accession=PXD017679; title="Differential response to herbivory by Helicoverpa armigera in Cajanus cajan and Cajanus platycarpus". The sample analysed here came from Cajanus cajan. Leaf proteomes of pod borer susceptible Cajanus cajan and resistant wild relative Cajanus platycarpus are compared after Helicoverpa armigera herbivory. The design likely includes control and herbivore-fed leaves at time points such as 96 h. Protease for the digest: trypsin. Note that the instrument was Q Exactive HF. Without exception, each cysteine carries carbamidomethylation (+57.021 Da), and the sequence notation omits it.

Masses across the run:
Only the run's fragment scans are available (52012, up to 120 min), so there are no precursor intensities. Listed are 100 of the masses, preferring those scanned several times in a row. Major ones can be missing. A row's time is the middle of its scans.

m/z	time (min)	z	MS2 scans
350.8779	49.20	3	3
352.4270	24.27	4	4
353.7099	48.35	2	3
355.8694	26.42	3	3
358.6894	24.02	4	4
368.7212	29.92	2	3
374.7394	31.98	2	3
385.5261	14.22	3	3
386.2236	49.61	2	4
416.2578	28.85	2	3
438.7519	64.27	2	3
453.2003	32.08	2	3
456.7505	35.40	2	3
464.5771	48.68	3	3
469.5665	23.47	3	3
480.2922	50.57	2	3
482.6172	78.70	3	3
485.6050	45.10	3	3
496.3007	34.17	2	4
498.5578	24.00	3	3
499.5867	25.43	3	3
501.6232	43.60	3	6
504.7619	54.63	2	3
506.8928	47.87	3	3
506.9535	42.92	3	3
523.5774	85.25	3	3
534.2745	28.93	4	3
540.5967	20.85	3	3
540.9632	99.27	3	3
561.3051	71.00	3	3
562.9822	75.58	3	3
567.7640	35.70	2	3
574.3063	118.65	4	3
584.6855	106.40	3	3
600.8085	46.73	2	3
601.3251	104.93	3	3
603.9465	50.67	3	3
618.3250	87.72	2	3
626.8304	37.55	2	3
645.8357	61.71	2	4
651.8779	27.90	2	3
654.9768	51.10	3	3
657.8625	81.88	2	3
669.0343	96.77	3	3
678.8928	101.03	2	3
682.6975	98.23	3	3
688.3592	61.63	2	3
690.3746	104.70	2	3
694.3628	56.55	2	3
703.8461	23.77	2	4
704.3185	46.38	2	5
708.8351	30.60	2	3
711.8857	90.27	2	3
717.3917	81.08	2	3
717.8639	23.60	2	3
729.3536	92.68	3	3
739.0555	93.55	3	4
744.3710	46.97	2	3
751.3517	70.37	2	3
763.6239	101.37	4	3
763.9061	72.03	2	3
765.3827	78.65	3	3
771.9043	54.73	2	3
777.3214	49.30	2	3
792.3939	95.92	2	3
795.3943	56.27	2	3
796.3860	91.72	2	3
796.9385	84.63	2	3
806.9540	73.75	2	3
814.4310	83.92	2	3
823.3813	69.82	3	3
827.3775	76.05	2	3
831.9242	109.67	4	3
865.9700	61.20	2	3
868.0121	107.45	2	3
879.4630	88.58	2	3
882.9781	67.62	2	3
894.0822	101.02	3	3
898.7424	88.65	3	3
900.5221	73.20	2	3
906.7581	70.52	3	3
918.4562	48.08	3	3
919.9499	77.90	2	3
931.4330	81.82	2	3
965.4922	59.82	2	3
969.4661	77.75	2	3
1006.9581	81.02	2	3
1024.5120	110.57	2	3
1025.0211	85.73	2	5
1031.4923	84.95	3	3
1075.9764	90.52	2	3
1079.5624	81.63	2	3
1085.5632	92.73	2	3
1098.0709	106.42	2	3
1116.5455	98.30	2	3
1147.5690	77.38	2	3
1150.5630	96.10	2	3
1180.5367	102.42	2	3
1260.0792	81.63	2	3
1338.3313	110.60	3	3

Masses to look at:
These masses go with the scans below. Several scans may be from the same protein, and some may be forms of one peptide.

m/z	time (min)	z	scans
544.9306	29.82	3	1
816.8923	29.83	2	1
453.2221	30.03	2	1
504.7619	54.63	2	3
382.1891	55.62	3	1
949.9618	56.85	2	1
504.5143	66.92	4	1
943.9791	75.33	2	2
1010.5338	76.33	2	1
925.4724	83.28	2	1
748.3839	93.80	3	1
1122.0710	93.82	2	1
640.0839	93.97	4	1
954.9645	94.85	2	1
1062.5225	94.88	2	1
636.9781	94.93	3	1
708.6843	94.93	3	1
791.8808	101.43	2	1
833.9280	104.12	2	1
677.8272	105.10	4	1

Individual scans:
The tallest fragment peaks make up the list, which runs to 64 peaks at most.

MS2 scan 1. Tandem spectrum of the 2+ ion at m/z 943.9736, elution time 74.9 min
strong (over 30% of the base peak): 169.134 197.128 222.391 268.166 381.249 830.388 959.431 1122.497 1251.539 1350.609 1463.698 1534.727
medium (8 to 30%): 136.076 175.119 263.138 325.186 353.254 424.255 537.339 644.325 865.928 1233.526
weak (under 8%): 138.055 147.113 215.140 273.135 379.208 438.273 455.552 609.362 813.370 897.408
Putative peptide: GVPVALVEYEGEQHGFR
Probability: 0.99
Competing matches: none found
Source protein: Dipeptidyl peptidase family member 6 (KK1_025964, A0A151SBS0)
Annotated peaks: 136.08 -> Y immonium, 169.13 -> internal VP-CO, 175.12 -> y1, 197.13 -> internal VP, 268.17 -> internal PVA, 379.21 -> y3, 381.25 -> internal PVAL, 424.26 -> b5, 537.34 -> b6, 609.36 -> internal PVALVE, 644.33 -> y5, 813.37 -> y7-NH3, 830.39 -> y7, 865.93 -> y15^2, 959.43 -> y8, 1122.50 -> y9, 1233.53 -> y10-H2O, 1251.54 -> y10, 1350.61 -> y11, 1463.70 -> y12, 1534.73 -> y13

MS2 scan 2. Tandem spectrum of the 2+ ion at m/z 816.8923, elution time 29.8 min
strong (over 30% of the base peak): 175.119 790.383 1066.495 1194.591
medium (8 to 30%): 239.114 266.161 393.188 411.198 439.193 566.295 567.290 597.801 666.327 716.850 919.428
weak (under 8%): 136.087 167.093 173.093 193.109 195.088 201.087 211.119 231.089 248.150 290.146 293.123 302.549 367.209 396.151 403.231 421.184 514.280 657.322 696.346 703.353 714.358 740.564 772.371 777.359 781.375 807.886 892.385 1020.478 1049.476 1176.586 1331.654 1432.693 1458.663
Putative peptide: AETHKFESHYIDR
Probability: 0.99
Competing matches: none found
Source protein: Dipeptidyl peptidase family member 6 (KK1_025964, A0A151SBS0)
Annotated peaks: 173.09 -> a2, 175.12 -> y1, 201.09 -> b2, 211.12 -> internal TH-CO, 239.11 -> internal TH, 266.16 -> internal HK, 290.15 -> y2, 367.21 -> internal THK, 403.23 -> y3, 411.20 -> a4, 421.18 -> b4-H2O, 439.19 -> b4, 514.28 -> internal THKF, 566.30 -> y4, 567.29 -> b5, 597.80 -> y9^2, 657.32 -> y10-H2O^2, 666.33 -> y10^2, 696.35 -> b6-H2O, 703.35 -> y5, 714.36 -> b6, 716.85 -> y11^2, 772.37 -> y6-H2O, 781.38 -> y12^2, 790.38 -> y6, 807.89 -> precursor-H2O^2, 919.43 -> y7, 1049.48 -> b9-H2O, 1066.50 -> y8, 1176.59 -> y9-H2O, 1194.59 -> y9, 1331.65 -> y10, 1432.69 -> y11, 1458.66 -> b12

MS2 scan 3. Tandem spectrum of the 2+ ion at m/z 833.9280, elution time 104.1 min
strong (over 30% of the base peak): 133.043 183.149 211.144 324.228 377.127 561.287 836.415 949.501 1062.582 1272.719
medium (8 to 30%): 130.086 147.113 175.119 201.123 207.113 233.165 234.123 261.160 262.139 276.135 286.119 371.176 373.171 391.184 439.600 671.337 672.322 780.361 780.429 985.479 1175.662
Putative peptide: FSCPIILFQGLEDK
Probability: 0.50
Competing matches: FSCPIIIFQGLEDK (0.50)
Source protein: Dipeptidyl peptidase family member 6 (KK1_025964, A0A151SBS0)
Annotated peaks (best match): 130.09 -> y1-NH3, 133.04 -> C(cam) immonium, 147.11 -> y1, 183.15 -> internal PI-CO, 207.11 -> a2, 211.14 -> internal PI, 233.17 -> internal LF-CO, 261.16 -> internal LF, 262.14 -> y2, 276.14 -> internal FQ, 324.23 -> internal PII, 371.18 -> internal CPI, 373.17 -> y3-H2O, 377.13 -> b3-H2O, 391.18 -> y3, 561.29 -> y5, 671.34 -> y6-H2O, 672.32 -> y6-NH3, 836.42 -> y7, 949.50 -> y8, 1062.58 -> y9, 1175.66 -> y10, 1272.72 -> y11

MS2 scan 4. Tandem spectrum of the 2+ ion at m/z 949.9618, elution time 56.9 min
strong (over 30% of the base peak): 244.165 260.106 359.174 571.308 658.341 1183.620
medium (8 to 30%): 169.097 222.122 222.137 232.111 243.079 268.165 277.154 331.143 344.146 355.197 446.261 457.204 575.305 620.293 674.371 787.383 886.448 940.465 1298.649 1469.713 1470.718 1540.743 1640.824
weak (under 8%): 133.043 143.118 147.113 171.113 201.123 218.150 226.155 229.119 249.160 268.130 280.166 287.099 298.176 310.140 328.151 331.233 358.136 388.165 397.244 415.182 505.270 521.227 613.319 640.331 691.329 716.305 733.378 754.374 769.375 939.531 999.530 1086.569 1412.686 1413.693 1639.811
Putative peptide: VCVAGNDPSLVESPTEPK
Probability: 0.99
Competing matches: none found
Source protein: Dipeptidyl peptidase family member 6 (KK1_025964, A0A151SBS0)
Annotated peaks: 133.04 -> C(cam) immonium, 143.12 -> internal VA-CO, 147.11 -> y1, 171.11 -> internal VA, 201.12 -> internal SL, 226.16 -> y2-H2O, 229.12 -> internal VE, 232.11 -> a2, 244.17 -> y2, 260.11 -> b2, 280.17 -> internal PSL-H2O, 287.10 -> internal GND, 298.18 -> internal PSL, 310.14 -> internal PTE-H2O, 328.15 -> internal PTE, 331.14 -> internal CVA, 355.20 -> y3-H2O, 358.14 -> internal AGND, 359.17 -> b3, 388.17 -> internal CVAG, 397.24 -> internal PSLV, 415.18 -> internal ESPT, 571.31 -> y5, 613.32 -> internal PSLVES, 640.33 -> y6-H2O, 658.34 -> y6, 716.31 -> b7, 769.38 -> y7-H2O, 787.38 -> y7, 886.45 -> y8, 999.53 -> y9, 1086.57 -> y10, 1183.62 -> y11, 1298.65 -> y12, 1412.69 -> y13, 1413.69 -> y13 M+1, 1469.71 -> y14, 1470.72 -> y14 M+1, 1540.74 -> y15, 1639.81 -> y16

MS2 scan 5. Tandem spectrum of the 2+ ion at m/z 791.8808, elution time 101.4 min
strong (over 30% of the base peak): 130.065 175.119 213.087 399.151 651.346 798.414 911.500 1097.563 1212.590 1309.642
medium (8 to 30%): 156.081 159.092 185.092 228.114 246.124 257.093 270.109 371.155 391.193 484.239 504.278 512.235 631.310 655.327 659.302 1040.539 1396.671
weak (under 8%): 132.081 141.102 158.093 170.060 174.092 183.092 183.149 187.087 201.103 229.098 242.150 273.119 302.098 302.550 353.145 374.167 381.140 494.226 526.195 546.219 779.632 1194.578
Putative peptide: WSPDGELFFITDR
Probability: 0.99
Competing matches: none found
Source protein: Dipeptidyl peptidase family member 6 (KK1_025964, A0A151SBS0)
Annotated peaks: 158.09 -> y1-NH3, 159.09 -> W immonium, 175.12 -> y1, 185.09 -> internal SP, 213.09 -> internal PD, 246.12 -> a2, 270.11 -> internal PDG, 273.12 -> y2-NH3, 302.10 -> internal DGE, 374.17 -> y3-NH3, 391.19 -> y3, 399.15 -> internal PDGE, 504.28 -> y4, 512.24 -> internal PDGEL, 651.35 -> y5, 655.33 -> y11^2, 659.30 -> internal PDGELF, 798.41 -> y6, 911.50 -> y7, 1040.54 -> y8, 1097.56 -> y9, 1194.58 -> y10-H2O, 1212.59 -> y10, 1309.64 -> y11, 1396.67 -> y12

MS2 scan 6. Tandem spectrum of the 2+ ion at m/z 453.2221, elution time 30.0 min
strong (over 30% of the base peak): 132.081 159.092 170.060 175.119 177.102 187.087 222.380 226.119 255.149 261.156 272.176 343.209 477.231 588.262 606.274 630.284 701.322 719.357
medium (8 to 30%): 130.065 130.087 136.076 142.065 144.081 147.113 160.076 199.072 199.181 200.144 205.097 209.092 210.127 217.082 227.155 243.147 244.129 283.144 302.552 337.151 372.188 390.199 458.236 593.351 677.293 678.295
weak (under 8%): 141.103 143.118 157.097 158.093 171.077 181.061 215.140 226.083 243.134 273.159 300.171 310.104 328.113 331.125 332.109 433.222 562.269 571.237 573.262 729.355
Putative peptide: WIESENK
Probability: 0.99
Competing matches: none found
Source protein: Dipeptidyl peptidase family member 6 (KK1_025964, A0A151SBS0)
Annotated peaks: 130.09 -> y1-NH3, 147.11 -> y1, 159.09 -> W immonium, 243.15 -> y2-H2O, 244.13 -> y2-NH3, 261.16 -> y2, 272.18 -> a2, 300.17 -> b2, 331.13 -> internal SEN, 372.19 -> y3-H2O, 390.20 -> y3, 477.23 -> y4, 588.26 -> y5-H2O, 606.27 -> y5, 719.36 -> y6

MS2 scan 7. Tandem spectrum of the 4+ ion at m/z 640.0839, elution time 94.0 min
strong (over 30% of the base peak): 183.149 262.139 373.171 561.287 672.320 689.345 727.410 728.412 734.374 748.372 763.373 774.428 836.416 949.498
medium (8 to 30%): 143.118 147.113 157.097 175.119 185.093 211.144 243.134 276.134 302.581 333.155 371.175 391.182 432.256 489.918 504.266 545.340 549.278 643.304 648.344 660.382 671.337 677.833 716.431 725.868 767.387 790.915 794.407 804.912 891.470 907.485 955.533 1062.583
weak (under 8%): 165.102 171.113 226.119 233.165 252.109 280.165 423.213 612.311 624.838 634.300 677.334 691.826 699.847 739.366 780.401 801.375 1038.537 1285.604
Putative peptide: SPINHVDKFSCPIILFQGLEDK
Probability: 0.99
Competing matches: none found
Source protein: Dipeptidyl peptidase family member 6 (KK1_025964, A0A151SBS0)
Annotated peaks: 143.12 -> internal GL-CO, 147.11 -> y1, 157.10 -> a2, 171.11 -> internal GL, 183.15 -> internal PI-CO, 185.09 -> b2, 211.14 -> internal PI, 243.13 -> internal LE, 252.11 -> internal NH, 262.14 -> y2, 276.13 -> internal FQ, 280.17 -> b3-H2O, 333.16 -> internal FQG, 371.18 -> internal CPI, 373.17 -> y3-H2O, 391.18 -> y3, 504.27 -> y4, 549.28 -> b5, 561.29 -> y5, 634.30 -> b11-H2O^2, 643.30 -> b11^2, 648.34 -> b6, 671.34 -> y6-H2O, 672.32 -> y6-NH3, 689.35 -> y6, 691.83 -> b12^2, 739.37 -> b13-H2O^2, 748.37 -> b13^2, 763.37 -> b7, 804.91 -> b14^2, 836.42 -> y7, 891.47 -> b8, 949.50 -> y8, 1038.54 -> b9, 1062.58 -> y9, 1285.60 -> b11

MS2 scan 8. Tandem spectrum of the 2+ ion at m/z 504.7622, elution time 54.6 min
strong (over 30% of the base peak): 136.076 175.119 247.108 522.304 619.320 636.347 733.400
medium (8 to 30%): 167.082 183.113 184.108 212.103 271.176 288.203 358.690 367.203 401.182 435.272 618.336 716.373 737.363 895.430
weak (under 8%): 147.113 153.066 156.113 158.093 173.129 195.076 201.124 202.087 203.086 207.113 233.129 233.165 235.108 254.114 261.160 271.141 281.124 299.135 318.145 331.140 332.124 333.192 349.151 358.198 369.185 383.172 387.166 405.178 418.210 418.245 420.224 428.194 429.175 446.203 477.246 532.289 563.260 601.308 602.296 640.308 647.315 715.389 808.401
Putative peptide: ISAPYGSWK
Probability: 0.99
Competing matches: none found
Source protein: Dipeptidyl peptidase family member 6 (KK1_025964, A0A151SBS0)
Annotated peaks: 136.08 -> Y immonium, 147.11 -> y1, 173.13 -> a2, 183.11 -> b2-H2O, 201.12 -> b2, 333.19 -> y2, 369.19 -> y6^2, 420.22 -> y3, 477.25 -> y4, 640.31 -> y5, 737.36 -> y6, 808.40 -> y7, 895.43 -> y8

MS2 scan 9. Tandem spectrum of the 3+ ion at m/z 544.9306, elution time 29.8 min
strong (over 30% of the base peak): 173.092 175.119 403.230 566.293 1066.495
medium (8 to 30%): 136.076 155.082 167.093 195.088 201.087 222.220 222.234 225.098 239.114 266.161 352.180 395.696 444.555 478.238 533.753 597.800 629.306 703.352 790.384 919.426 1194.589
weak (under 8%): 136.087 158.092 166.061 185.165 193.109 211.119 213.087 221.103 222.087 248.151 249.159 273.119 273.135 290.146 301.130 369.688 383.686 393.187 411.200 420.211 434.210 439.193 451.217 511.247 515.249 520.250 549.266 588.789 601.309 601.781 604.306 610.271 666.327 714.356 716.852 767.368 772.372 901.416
The same neutral mass as scan 2, at another charge and at about the same time. Shared peaks include scan 2's y5, y6, y7, y8, y9, y9^2, y10^2 and y11^2.
Putative peptide: AETHKFESHYIDR
Probability: 0.99
Competing matches: none found
Source protein: Dipeptidyl peptidase family member 6 (KK1_025964, A0A151SBS0)
Annotated peaks: 136.08 -> Y immonium, 158.09 -> y1-NH3, 173.09 -> a2, 175.12 -> y1, 201.09 -> b2, 211.12 -> internal TH-CO, 221.10 -> internal TH-H2O, 225.10 -> internal SH, 239.11 -> internal TH, 266.16 -> internal HK, 273.12 -> y2-NH3, 273.14 -> internal HY-CO, 290.15 -> y2, 301.13 -> internal HY, 352.18 -> y5^2, 395.70 -> y6^2, 403.23 -> y3, 411.20 -> a4, 439.19 -> b4, 444.56 -> y10^3, 451.22 -> y7-H2O^2, 478.24 -> y11^3, 533.75 -> y8^2, 549.27 -> y4-NH3, 566.29 -> y4, 588.79 -> y9-H2O^2, 597.80 -> y9^2, 666.33 -> y10^2, 703.35 -> y5, 714.36 -> b6, 716.85 -> y11^2, 772.37 -> y6-H2O, 790.38 -> y6, 901.42 -> y7-H2O, 919.43 -> y7, 1066.50 -> y8, 1194.59 -> y9

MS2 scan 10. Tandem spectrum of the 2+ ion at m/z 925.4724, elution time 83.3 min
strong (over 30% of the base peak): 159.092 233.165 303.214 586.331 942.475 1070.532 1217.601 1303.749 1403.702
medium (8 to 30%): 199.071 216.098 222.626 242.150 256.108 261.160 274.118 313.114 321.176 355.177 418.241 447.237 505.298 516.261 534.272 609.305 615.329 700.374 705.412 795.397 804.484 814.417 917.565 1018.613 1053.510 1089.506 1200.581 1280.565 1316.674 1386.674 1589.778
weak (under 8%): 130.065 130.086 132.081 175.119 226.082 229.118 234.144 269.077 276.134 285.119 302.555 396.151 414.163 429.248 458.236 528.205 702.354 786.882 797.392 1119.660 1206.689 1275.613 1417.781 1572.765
Putative peptide: ESSQN(deam)PSTTIVSIALSSK
Probability: 0.60
Competing matches: ESSQNPSTTIVSIALSSK as its M+1 isotope (0.20); ESSQ(deam)NPSTTIVSIALSSK (0.05)
Source protein: Dipeptidyl peptidase family member 6 (KK1_025964, A0A151SBS0)
Annotated peaks (best match): 130.09 -> y1-NH3, 199.07 -> b2-H2O, 234.14 -> y2, 321.18 -> y3, 414.16 -> b4-H2O, 505.30 -> y5, 705.41 -> y7, 804.48 -> y8, 917.57 -> y9, 1018.61 -> y10, 1119.66 -> y11, 1206.69 -> y12, 1303.75 -> y13

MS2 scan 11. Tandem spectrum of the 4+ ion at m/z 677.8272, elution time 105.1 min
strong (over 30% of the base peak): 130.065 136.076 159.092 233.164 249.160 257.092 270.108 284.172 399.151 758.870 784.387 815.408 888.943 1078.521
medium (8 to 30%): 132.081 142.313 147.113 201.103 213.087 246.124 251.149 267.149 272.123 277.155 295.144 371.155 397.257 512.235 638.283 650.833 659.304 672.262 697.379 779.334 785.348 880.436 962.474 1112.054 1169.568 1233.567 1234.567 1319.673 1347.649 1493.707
Putative peptide: WSPDGELFFITDRENGFWNLHK
Probability: 0.99
Competing matches: none found
Source protein: Dipeptidyl peptidase family member 6 (KK1_025964, A0A151SBS0)
Annotated peaks: 147.11 -> y1, 159.09 -> W immonium, 246.12 -> a2, 270.11 -> internal PDG, 284.17 -> y2, 397.26 -> y3, 399.15 -> internal PDGE, 512.24 -> internal PDGEL, 650.83 -> y10^2, 659.30 -> internal PDGELF, 672.26 -> b6, 697.38 -> y5, 758.87 -> y12^2, 785.35 -> b7, 815.41 -> y13^2, 880.44 -> y14-NH3^2, 888.94 -> y14^2, 962.47 -> y15^2, 1112.05 -> y18^2, 1169.57 -> y19^2

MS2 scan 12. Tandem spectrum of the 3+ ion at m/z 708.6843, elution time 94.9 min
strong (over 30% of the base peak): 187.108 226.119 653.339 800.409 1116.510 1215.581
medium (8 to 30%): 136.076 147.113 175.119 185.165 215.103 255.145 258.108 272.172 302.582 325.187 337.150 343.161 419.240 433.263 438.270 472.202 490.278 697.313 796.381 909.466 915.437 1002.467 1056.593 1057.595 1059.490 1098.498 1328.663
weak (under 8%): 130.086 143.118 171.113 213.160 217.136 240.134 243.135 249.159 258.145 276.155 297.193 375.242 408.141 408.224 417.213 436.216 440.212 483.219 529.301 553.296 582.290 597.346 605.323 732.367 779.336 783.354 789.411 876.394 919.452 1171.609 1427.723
Putative peptide: DVQEPQVLVGGSDFYAFPR
Probability: 0.99
Competing matches: none found
Source protein: Dipeptidyl peptidase family member 6 (KK1_025964, A0A151SBS0)
Annotated peaks: 136.08 -> Y immonium, 175.12 -> y1, 185.17 -> internal VL-CO, 187.11 -> a2, 213.16 -> internal VL, 215.10 -> b2, 226.12 -> internal PQ, 255.15 -> y2-NH3, 258.11 -> internal QE, 272.17 -> y2, 325.19 -> internal PQV, 343.16 -> b3, 419.24 -> y3, 438.27 -> internal PQVL, 472.20 -> b4, 483.22 -> internal QEPQ, 490.28 -> y4, 653.34 -> y5, 697.31 -> b6, 796.38 -> b7, 800.41 -> y6, 909.47 -> b8, 915.44 -> y7, 1002.47 -> y8, 1059.49 -> y9, 1098.50 -> y10-H2O, 1116.51 -> y10, 1215.58 -> y11, 1328.66 -> y12, 1427.72 -> y13

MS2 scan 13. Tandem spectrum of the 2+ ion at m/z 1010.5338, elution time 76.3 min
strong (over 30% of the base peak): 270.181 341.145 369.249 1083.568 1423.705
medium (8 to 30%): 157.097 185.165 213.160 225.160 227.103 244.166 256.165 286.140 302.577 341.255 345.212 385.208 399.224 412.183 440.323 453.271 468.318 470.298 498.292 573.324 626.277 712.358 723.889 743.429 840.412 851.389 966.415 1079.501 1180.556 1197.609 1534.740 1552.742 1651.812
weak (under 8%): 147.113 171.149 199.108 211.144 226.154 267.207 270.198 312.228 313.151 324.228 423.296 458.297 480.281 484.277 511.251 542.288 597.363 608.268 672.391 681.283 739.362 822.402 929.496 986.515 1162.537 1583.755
Putative peptide: GVLVVEPENPGGEAVDITPK
Probability: 0.99
Competing matches: none found
Source protein: Dipeptidyl peptidase family member 6 (KK1_025964, A0A151SBS0)
Annotated peaks: 147.11 -> y1, 157.10 -> b2, 185.17 -> internal VL-CO, 199.11 -> internal TP, 213.16 -> internal VL, 226.15 -> y2-H2O, 227.10 -> internal EP, 244.17 -> y2, 270.18 -> b3, 286.14 -> internal AVD, 312.23 -> internal VLV, 341.15 -> internal PEN, 341.26 -> a4, 345.21 -> y3, 369.25 -> b4, 399.22 -> internal AVDI, 412.18 -> internal PGGEA, 440.32 -> a5, 458.30 -> y4, 468.32 -> b5, 511.25 -> internal PGGEAV, 542.29 -> y11^2, 573.32 -> y5, 597.36 -> b6, 672.39 -> y6, 712.36 -> y14^2, 743.43 -> y7, 929.50 -> y9, 986.52 -> y10, 1083.57 -> y11, 1197.61 -> y12, 1423.71 -> y14, 1534.74 -> y15-H2O, 1552.74 -> y15, 1651.81 -> y16

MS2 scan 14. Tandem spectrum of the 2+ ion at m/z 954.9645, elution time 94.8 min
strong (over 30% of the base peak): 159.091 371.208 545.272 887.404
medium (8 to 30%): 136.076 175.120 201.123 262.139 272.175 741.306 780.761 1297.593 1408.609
Putative peptide: IAWIQWSHPNMPWDK
Probability: 0.90
Competing matches: none found
Source protein: Dipeptidyl peptidase family member 6 (KK1_025964, A0A151SBS0)
Annotated peaks: 159.09 -> W immonium, 262.14 -> y2, 371.21 -> b3, 545.27 -> y4, 741.31 -> internal PNMPWD, 887.40 -> y7, 1297.59 -> y10, 1408.61 -> y11-NH3

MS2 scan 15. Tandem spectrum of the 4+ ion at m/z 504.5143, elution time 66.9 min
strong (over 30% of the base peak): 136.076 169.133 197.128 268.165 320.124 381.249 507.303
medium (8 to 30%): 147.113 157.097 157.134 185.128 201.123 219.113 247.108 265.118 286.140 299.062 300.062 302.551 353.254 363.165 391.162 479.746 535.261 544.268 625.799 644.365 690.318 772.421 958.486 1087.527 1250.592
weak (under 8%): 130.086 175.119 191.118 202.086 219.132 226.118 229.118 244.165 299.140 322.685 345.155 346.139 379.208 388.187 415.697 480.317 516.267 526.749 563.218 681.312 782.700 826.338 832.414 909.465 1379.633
Against scan 1, the neutral mass is about 128.10 Da heavier. Shifted by that mass: scan 1's y3 to 507.30 (y4 here), y5 to 772.42 (y6 here), y7 to 958.49 (y8 here), y8 to 1087.53 (y9 here), y9 to 1250.59 (y10 here).
Putative peptide: GVPVALVEYEGEQHGFRK
Probability: 0.99
Competing matches: none found
Source protein: Dipeptidyl peptidase family member 6 (KK1_025964, A0A151SBS0)
Annotated peaks: 130.09 -> y1-NH3, 136.08 -> Y immonium, 147.11 -> y1, 157.10 -> b2, 268.17 -> internal PVA, 322.69 -> y5^2, 381.25 -> internal PVAL, 479.75 -> y8^2, 480.32 -> internal PVALV, 507.30 -> y4, 535.26 -> y9-H2O^2, 544.27 -> y9^2, 625.80 -> y10^2, 644.37 -> y5, 681.31 -> y11-H2O^2, 690.32 -> y11^2, 772.42 -> y6, 958.49 -> y8, 1087.53 -> y9, 1250.59 -> y10, 1379.63 -> y11

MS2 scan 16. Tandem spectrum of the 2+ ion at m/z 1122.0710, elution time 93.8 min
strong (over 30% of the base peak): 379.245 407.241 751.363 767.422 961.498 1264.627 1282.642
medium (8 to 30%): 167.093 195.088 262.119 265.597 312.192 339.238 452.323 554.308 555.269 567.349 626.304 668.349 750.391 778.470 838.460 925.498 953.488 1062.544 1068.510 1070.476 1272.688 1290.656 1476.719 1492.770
Putative peptide: LVGHFNVADDITPIKIDNFD
Probability: 0.99
Competing matches: none found
Source protein: Dipeptidyl peptidase family member 6 (KK1_025964, A0A151SBS0)
Annotated peaks: 167.09 -> internal GH-CO, 195.09 -> internal GH, 262.12 -> internal FN, 312.19 -> internal ITP, 339.24 -> internal PIK, 379.25 -> a4, 407.24 -> b4, 452.32 -> internal PIKI, 554.31 -> b5, 567.35 -> internal PIKID, 668.35 -> b6, 750.39 -> b7-NH3, 751.36 -> y6, 767.42 -> b7, 838.46 -> b8, 953.49 -> b9, 961.50 -> y8, 1062.54 -> y9, 1068.51 -> b10, 1264.63 -> b12-H2O, 1282.64 -> b12, 1290.66 -> y11, 1476.72 -> y13, 1492.77 -> b14

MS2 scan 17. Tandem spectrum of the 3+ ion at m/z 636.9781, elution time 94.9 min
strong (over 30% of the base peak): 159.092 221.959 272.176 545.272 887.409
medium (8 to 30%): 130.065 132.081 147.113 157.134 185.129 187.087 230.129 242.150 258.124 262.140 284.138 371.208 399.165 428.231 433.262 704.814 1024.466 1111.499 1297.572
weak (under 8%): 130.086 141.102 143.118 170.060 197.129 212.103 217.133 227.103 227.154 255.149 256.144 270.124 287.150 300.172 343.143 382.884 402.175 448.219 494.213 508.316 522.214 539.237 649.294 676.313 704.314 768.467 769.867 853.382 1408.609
The same neutral mass as scan 14, in a different charge state and at about the same time. The peaks in common include scan 14's b3, y2, y4, y7 and y10.
Putative peptide: IAWIQWSHPNMPWDK
Probability: 0.99
Competing matches: none found
Source protein: Dipeptidyl peptidase family member 6 (KK1_025964, A0A151SBS0)
Annotated peaks: 130.09 -> y1-NH3, 147.11 -> y1, 157.13 -> a2, 159.09 -> W immonium, 185.13 -> b2, 212.10 -> internal PN, 230.13 -> internal AW-CO, 242.15 -> internal IQ, 256.14 -> internal PW-CO, 258.12 -> internal AW, 262.14 -> y2, 272.18 -> internal WI-CO, 284.14 -> internal PW, 300.17 -> internal WI, 343.14 -> internal PNM, 371.21 -> b3, 399.17 -> internal PWD, 402.18 -> internal QWS, 428.23 -> internal WIQ, 448.22 -> y3, 539.24 -> internal QWSH, 545.27 -> y4, 649.29 -> y10^2, 676.31 -> y5, 704.31 -> y11-H2O^2, 704.81 -> y11-NH3^2, 769.87 -> y12^2, 887.41 -> y7, 1024.47 -> y8, 1111.50 -> y9, 1297.57 -> y10, 1408.61 -> y11-NH3

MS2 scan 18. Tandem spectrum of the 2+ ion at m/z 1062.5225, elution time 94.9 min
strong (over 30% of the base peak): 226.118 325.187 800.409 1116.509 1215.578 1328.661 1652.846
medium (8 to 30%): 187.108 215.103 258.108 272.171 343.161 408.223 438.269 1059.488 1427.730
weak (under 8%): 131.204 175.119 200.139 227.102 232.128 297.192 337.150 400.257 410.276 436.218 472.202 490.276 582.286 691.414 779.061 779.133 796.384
The same neutral mass as scan 12, at another charge and at about the same time. Recurring here: scan 12's y2, y4, y6, y9, y10, y11, y12 and y13.
Putative peptide: DVQEPQVLVGGSDFYAFPR
Probability: 0.99
Competing matches: none found
Source protein: Dipeptidyl peptidase family member 6 (KK1_025964, A0A151SBS0)
Annotated peaks: 175.12 -> y1, 187.11 -> a2, 215.10 -> b2, 226.12 -> internal PQ, 227.10 -> internal EP, 258.11 -> internal QE, 272.17 -> y2, 325.19 -> internal PQV, 343.16 -> b3, 438.27 -> internal PQVL, 472.20 -> b4, 490.28 -> y4, 796.38 -> b7, 800.41 -> y6, 1059.49 -> y9, 1116.51 -> y10, 1215.58 -> y11, 1328.66 -> y12, 1427.73 -> y13, 1652.85 -> y15

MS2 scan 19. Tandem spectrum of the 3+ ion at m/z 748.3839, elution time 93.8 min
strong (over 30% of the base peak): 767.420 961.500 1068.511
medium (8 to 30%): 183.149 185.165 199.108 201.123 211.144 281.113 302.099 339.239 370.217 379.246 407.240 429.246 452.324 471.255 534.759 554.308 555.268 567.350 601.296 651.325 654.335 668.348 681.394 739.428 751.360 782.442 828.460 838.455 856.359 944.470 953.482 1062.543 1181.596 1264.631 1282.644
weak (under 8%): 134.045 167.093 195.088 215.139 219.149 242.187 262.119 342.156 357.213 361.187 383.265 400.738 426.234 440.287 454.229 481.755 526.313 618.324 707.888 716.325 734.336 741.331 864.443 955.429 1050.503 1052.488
The same neutral mass as scan 16, at another charge and at about the same time. Shared peaks include that scan's b7, b8, b9, b10, b12, y6, y8 and y9.
Putative peptide: LVGHFNVADDITPIKIDNFD
Probability: 0.99
Competing matches: none found
Source protein: Dipeptidyl peptidase family member 6 (KK1_025964, A0A151SBS0)
Annotated peaks: 134.05 -> y1, 167.09 -> internal GH-CO, 183.15 -> internal PI-CO, 185.17 -> a2, 195.09 -> internal GH, 199.11 -> internal TP, 211.14 -> internal PI, 215.14 -> internal IT, 242.19 -> a3, 262.12 -> internal FN, 281.11 -> y2, 302.10 -> internal ADD, 339.24 -> internal PIK, 342.16 -> internal GHF, 357.21 -> internal KID, 361.19 -> internal FNV, 379.25 -> a4, 407.24 -> b4, 440.29 -> internal TPIK, 452.32 -> internal PIKI, 471.26 -> internal KIDN, 526.31 -> a5, 534.76 -> b10^2, 554.31 -> b5, 567.35 -> internal PIKID, 651.33 -> b6-NH3, 668.35 -> b6, 681.39 -> internal PIKIDN, 734.34 -> y6-NH3, 739.43 -> a7, 751.36 -> y6, 767.42 -> b7, 838.46 -> b8, 864.44 -> y7, 944.47 -> y8-NH3, 953.48 -> b9, 961.50 -> y8, 1050.50 -> b10-H2O, 1062.54 -> y9, 1068.51 -> b10, 1181.60 -> b11, 1264.63 -> b12-H2O, 1282.64 -> b12

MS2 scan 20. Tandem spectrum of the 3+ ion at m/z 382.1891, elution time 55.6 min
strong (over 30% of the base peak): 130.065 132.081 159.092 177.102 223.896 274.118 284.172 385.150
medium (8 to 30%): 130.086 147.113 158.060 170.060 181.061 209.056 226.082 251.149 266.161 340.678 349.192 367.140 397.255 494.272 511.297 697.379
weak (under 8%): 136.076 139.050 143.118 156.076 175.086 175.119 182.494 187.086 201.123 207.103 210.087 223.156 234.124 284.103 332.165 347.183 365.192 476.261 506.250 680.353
Compared with scan 11, the neutral mass is about 1563.73 Da lighter. Shared peaks include scan 11's y1, y2, y3 and y5.
Putative peptide: ENGFWNLHK
Probability: 0.95
Competing matches: none found
Source protein: Dipeptidyl peptidase family member 6 (KK1_025964, A0A151SBS0)
Annotated peaks: 130.09 -> y1-NH3, 147.11 -> y1, 159.09 -> W immonium, 223.16 -> internal LH-CO, 226.08 -> b2-H2O, 251.15 -> internal LH, 266.16 -> y2-H2O, 284.17 -> y2, 340.68 -> y5-NH3^2, 349.19 -> y5^2, 365.19 -> internal NLH, 397.26 -> y3, 494.27 -> y4-NH3, 511.30 -> y4, 680.35 -> y5-NH3, 697.38 -> y5

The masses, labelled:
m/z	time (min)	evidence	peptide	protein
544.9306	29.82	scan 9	AETHKFESHYIDR	Dipeptidyl peptidase family member 6 (A0A151SBS0)
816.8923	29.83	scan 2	AETHKFESHYIDR	Dipeptidyl peptidase family member 6 (A0A151SBS0)
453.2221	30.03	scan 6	WIESENK	Dipeptidyl peptidase family member 6 (A0A151SBS0)
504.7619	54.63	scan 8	ISAPYGSWK	Dipeptidyl peptidase family member 6 (A0A151SBS0)
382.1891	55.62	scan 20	ENGFWNLHK	Dipeptidyl peptidase family member 6 (A0A151SBS0)
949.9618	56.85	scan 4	VCVAGNDPSLVESPTEPK	Dipeptidyl peptidase family member 6 (A0A151SBS0)
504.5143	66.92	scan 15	GVPVALVEYEGEQHGFRK	Dipeptidyl peptidase family member 6 (A0A151SBS0)
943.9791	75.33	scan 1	GVPVALVEYEGEQHGFR	Dipeptidyl peptidase family member 6 (A0A151SBS0)
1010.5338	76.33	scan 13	GVLVVEPENPGGEAVDITPK	Dipeptidyl peptidase family member 6 (A0A151SBS0)
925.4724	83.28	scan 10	ESSQN(deam)PSTTIVSIALSSK (uncertain)	Dipeptidyl peptidase family member 6 (A0A151SBS0)
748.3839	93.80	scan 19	LVGHFNVADDITPIKIDNFD	Dipeptidyl peptidase family member 6 (A0A151SBS0)
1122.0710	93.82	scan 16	LVGHFNVADDITPIKIDNFD	Dipeptidyl peptidase family member 6 (A0A151SBS0)
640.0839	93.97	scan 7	SPINHVDKFSCPIILFQGLEDK	Dipeptidyl peptidase family member 6 (A0A151SBS0)
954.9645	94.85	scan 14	IAWIQWSHPNMPWDK	Dipeptidyl peptidase family member 6 (A0A151SBS0)
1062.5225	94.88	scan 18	DVQEPQVLVGGSDFYAFPR	Dipeptidyl peptidase family member 6 (A0A151SBS0)
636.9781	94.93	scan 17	IAWIQWSHPNMPWDK	Dipeptidyl peptidase family member 6 (A0A151SBS0)
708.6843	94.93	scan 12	DVQEPQVLVGGSDFYAFPR	Dipeptidyl peptidase family member 6 (A0A151SBS0)
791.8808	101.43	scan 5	WSPDGELFFITDR	Dipeptidyl peptidase family member 6 (A0A151SBS0)
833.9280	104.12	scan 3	FSCPIILFQGLEDK (I or L uncertain)	Dipeptidyl peptidase family member 6 (A0A151SBS0)
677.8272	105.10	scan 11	WSPDGELFFITDRENGFWNLHK	Dipeptidyl peptidase family member 6 (A0A151SBS0)

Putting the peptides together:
- Scans 1, 2, 3, 4, 5, 6, 7, 8, 9, 10, 11, 12, 13, 14, 15, 16, 17, 18, 19 and 20: 16 peptides of Dipeptidyl peptidase family member 6 (KK1_025964, A0A151SBS0). These scans cover residues 71-79, 115-134, 214-250, 258-272, 290-336, 616-628, 640-661, 679-696 and 714-733 of its 733 residues.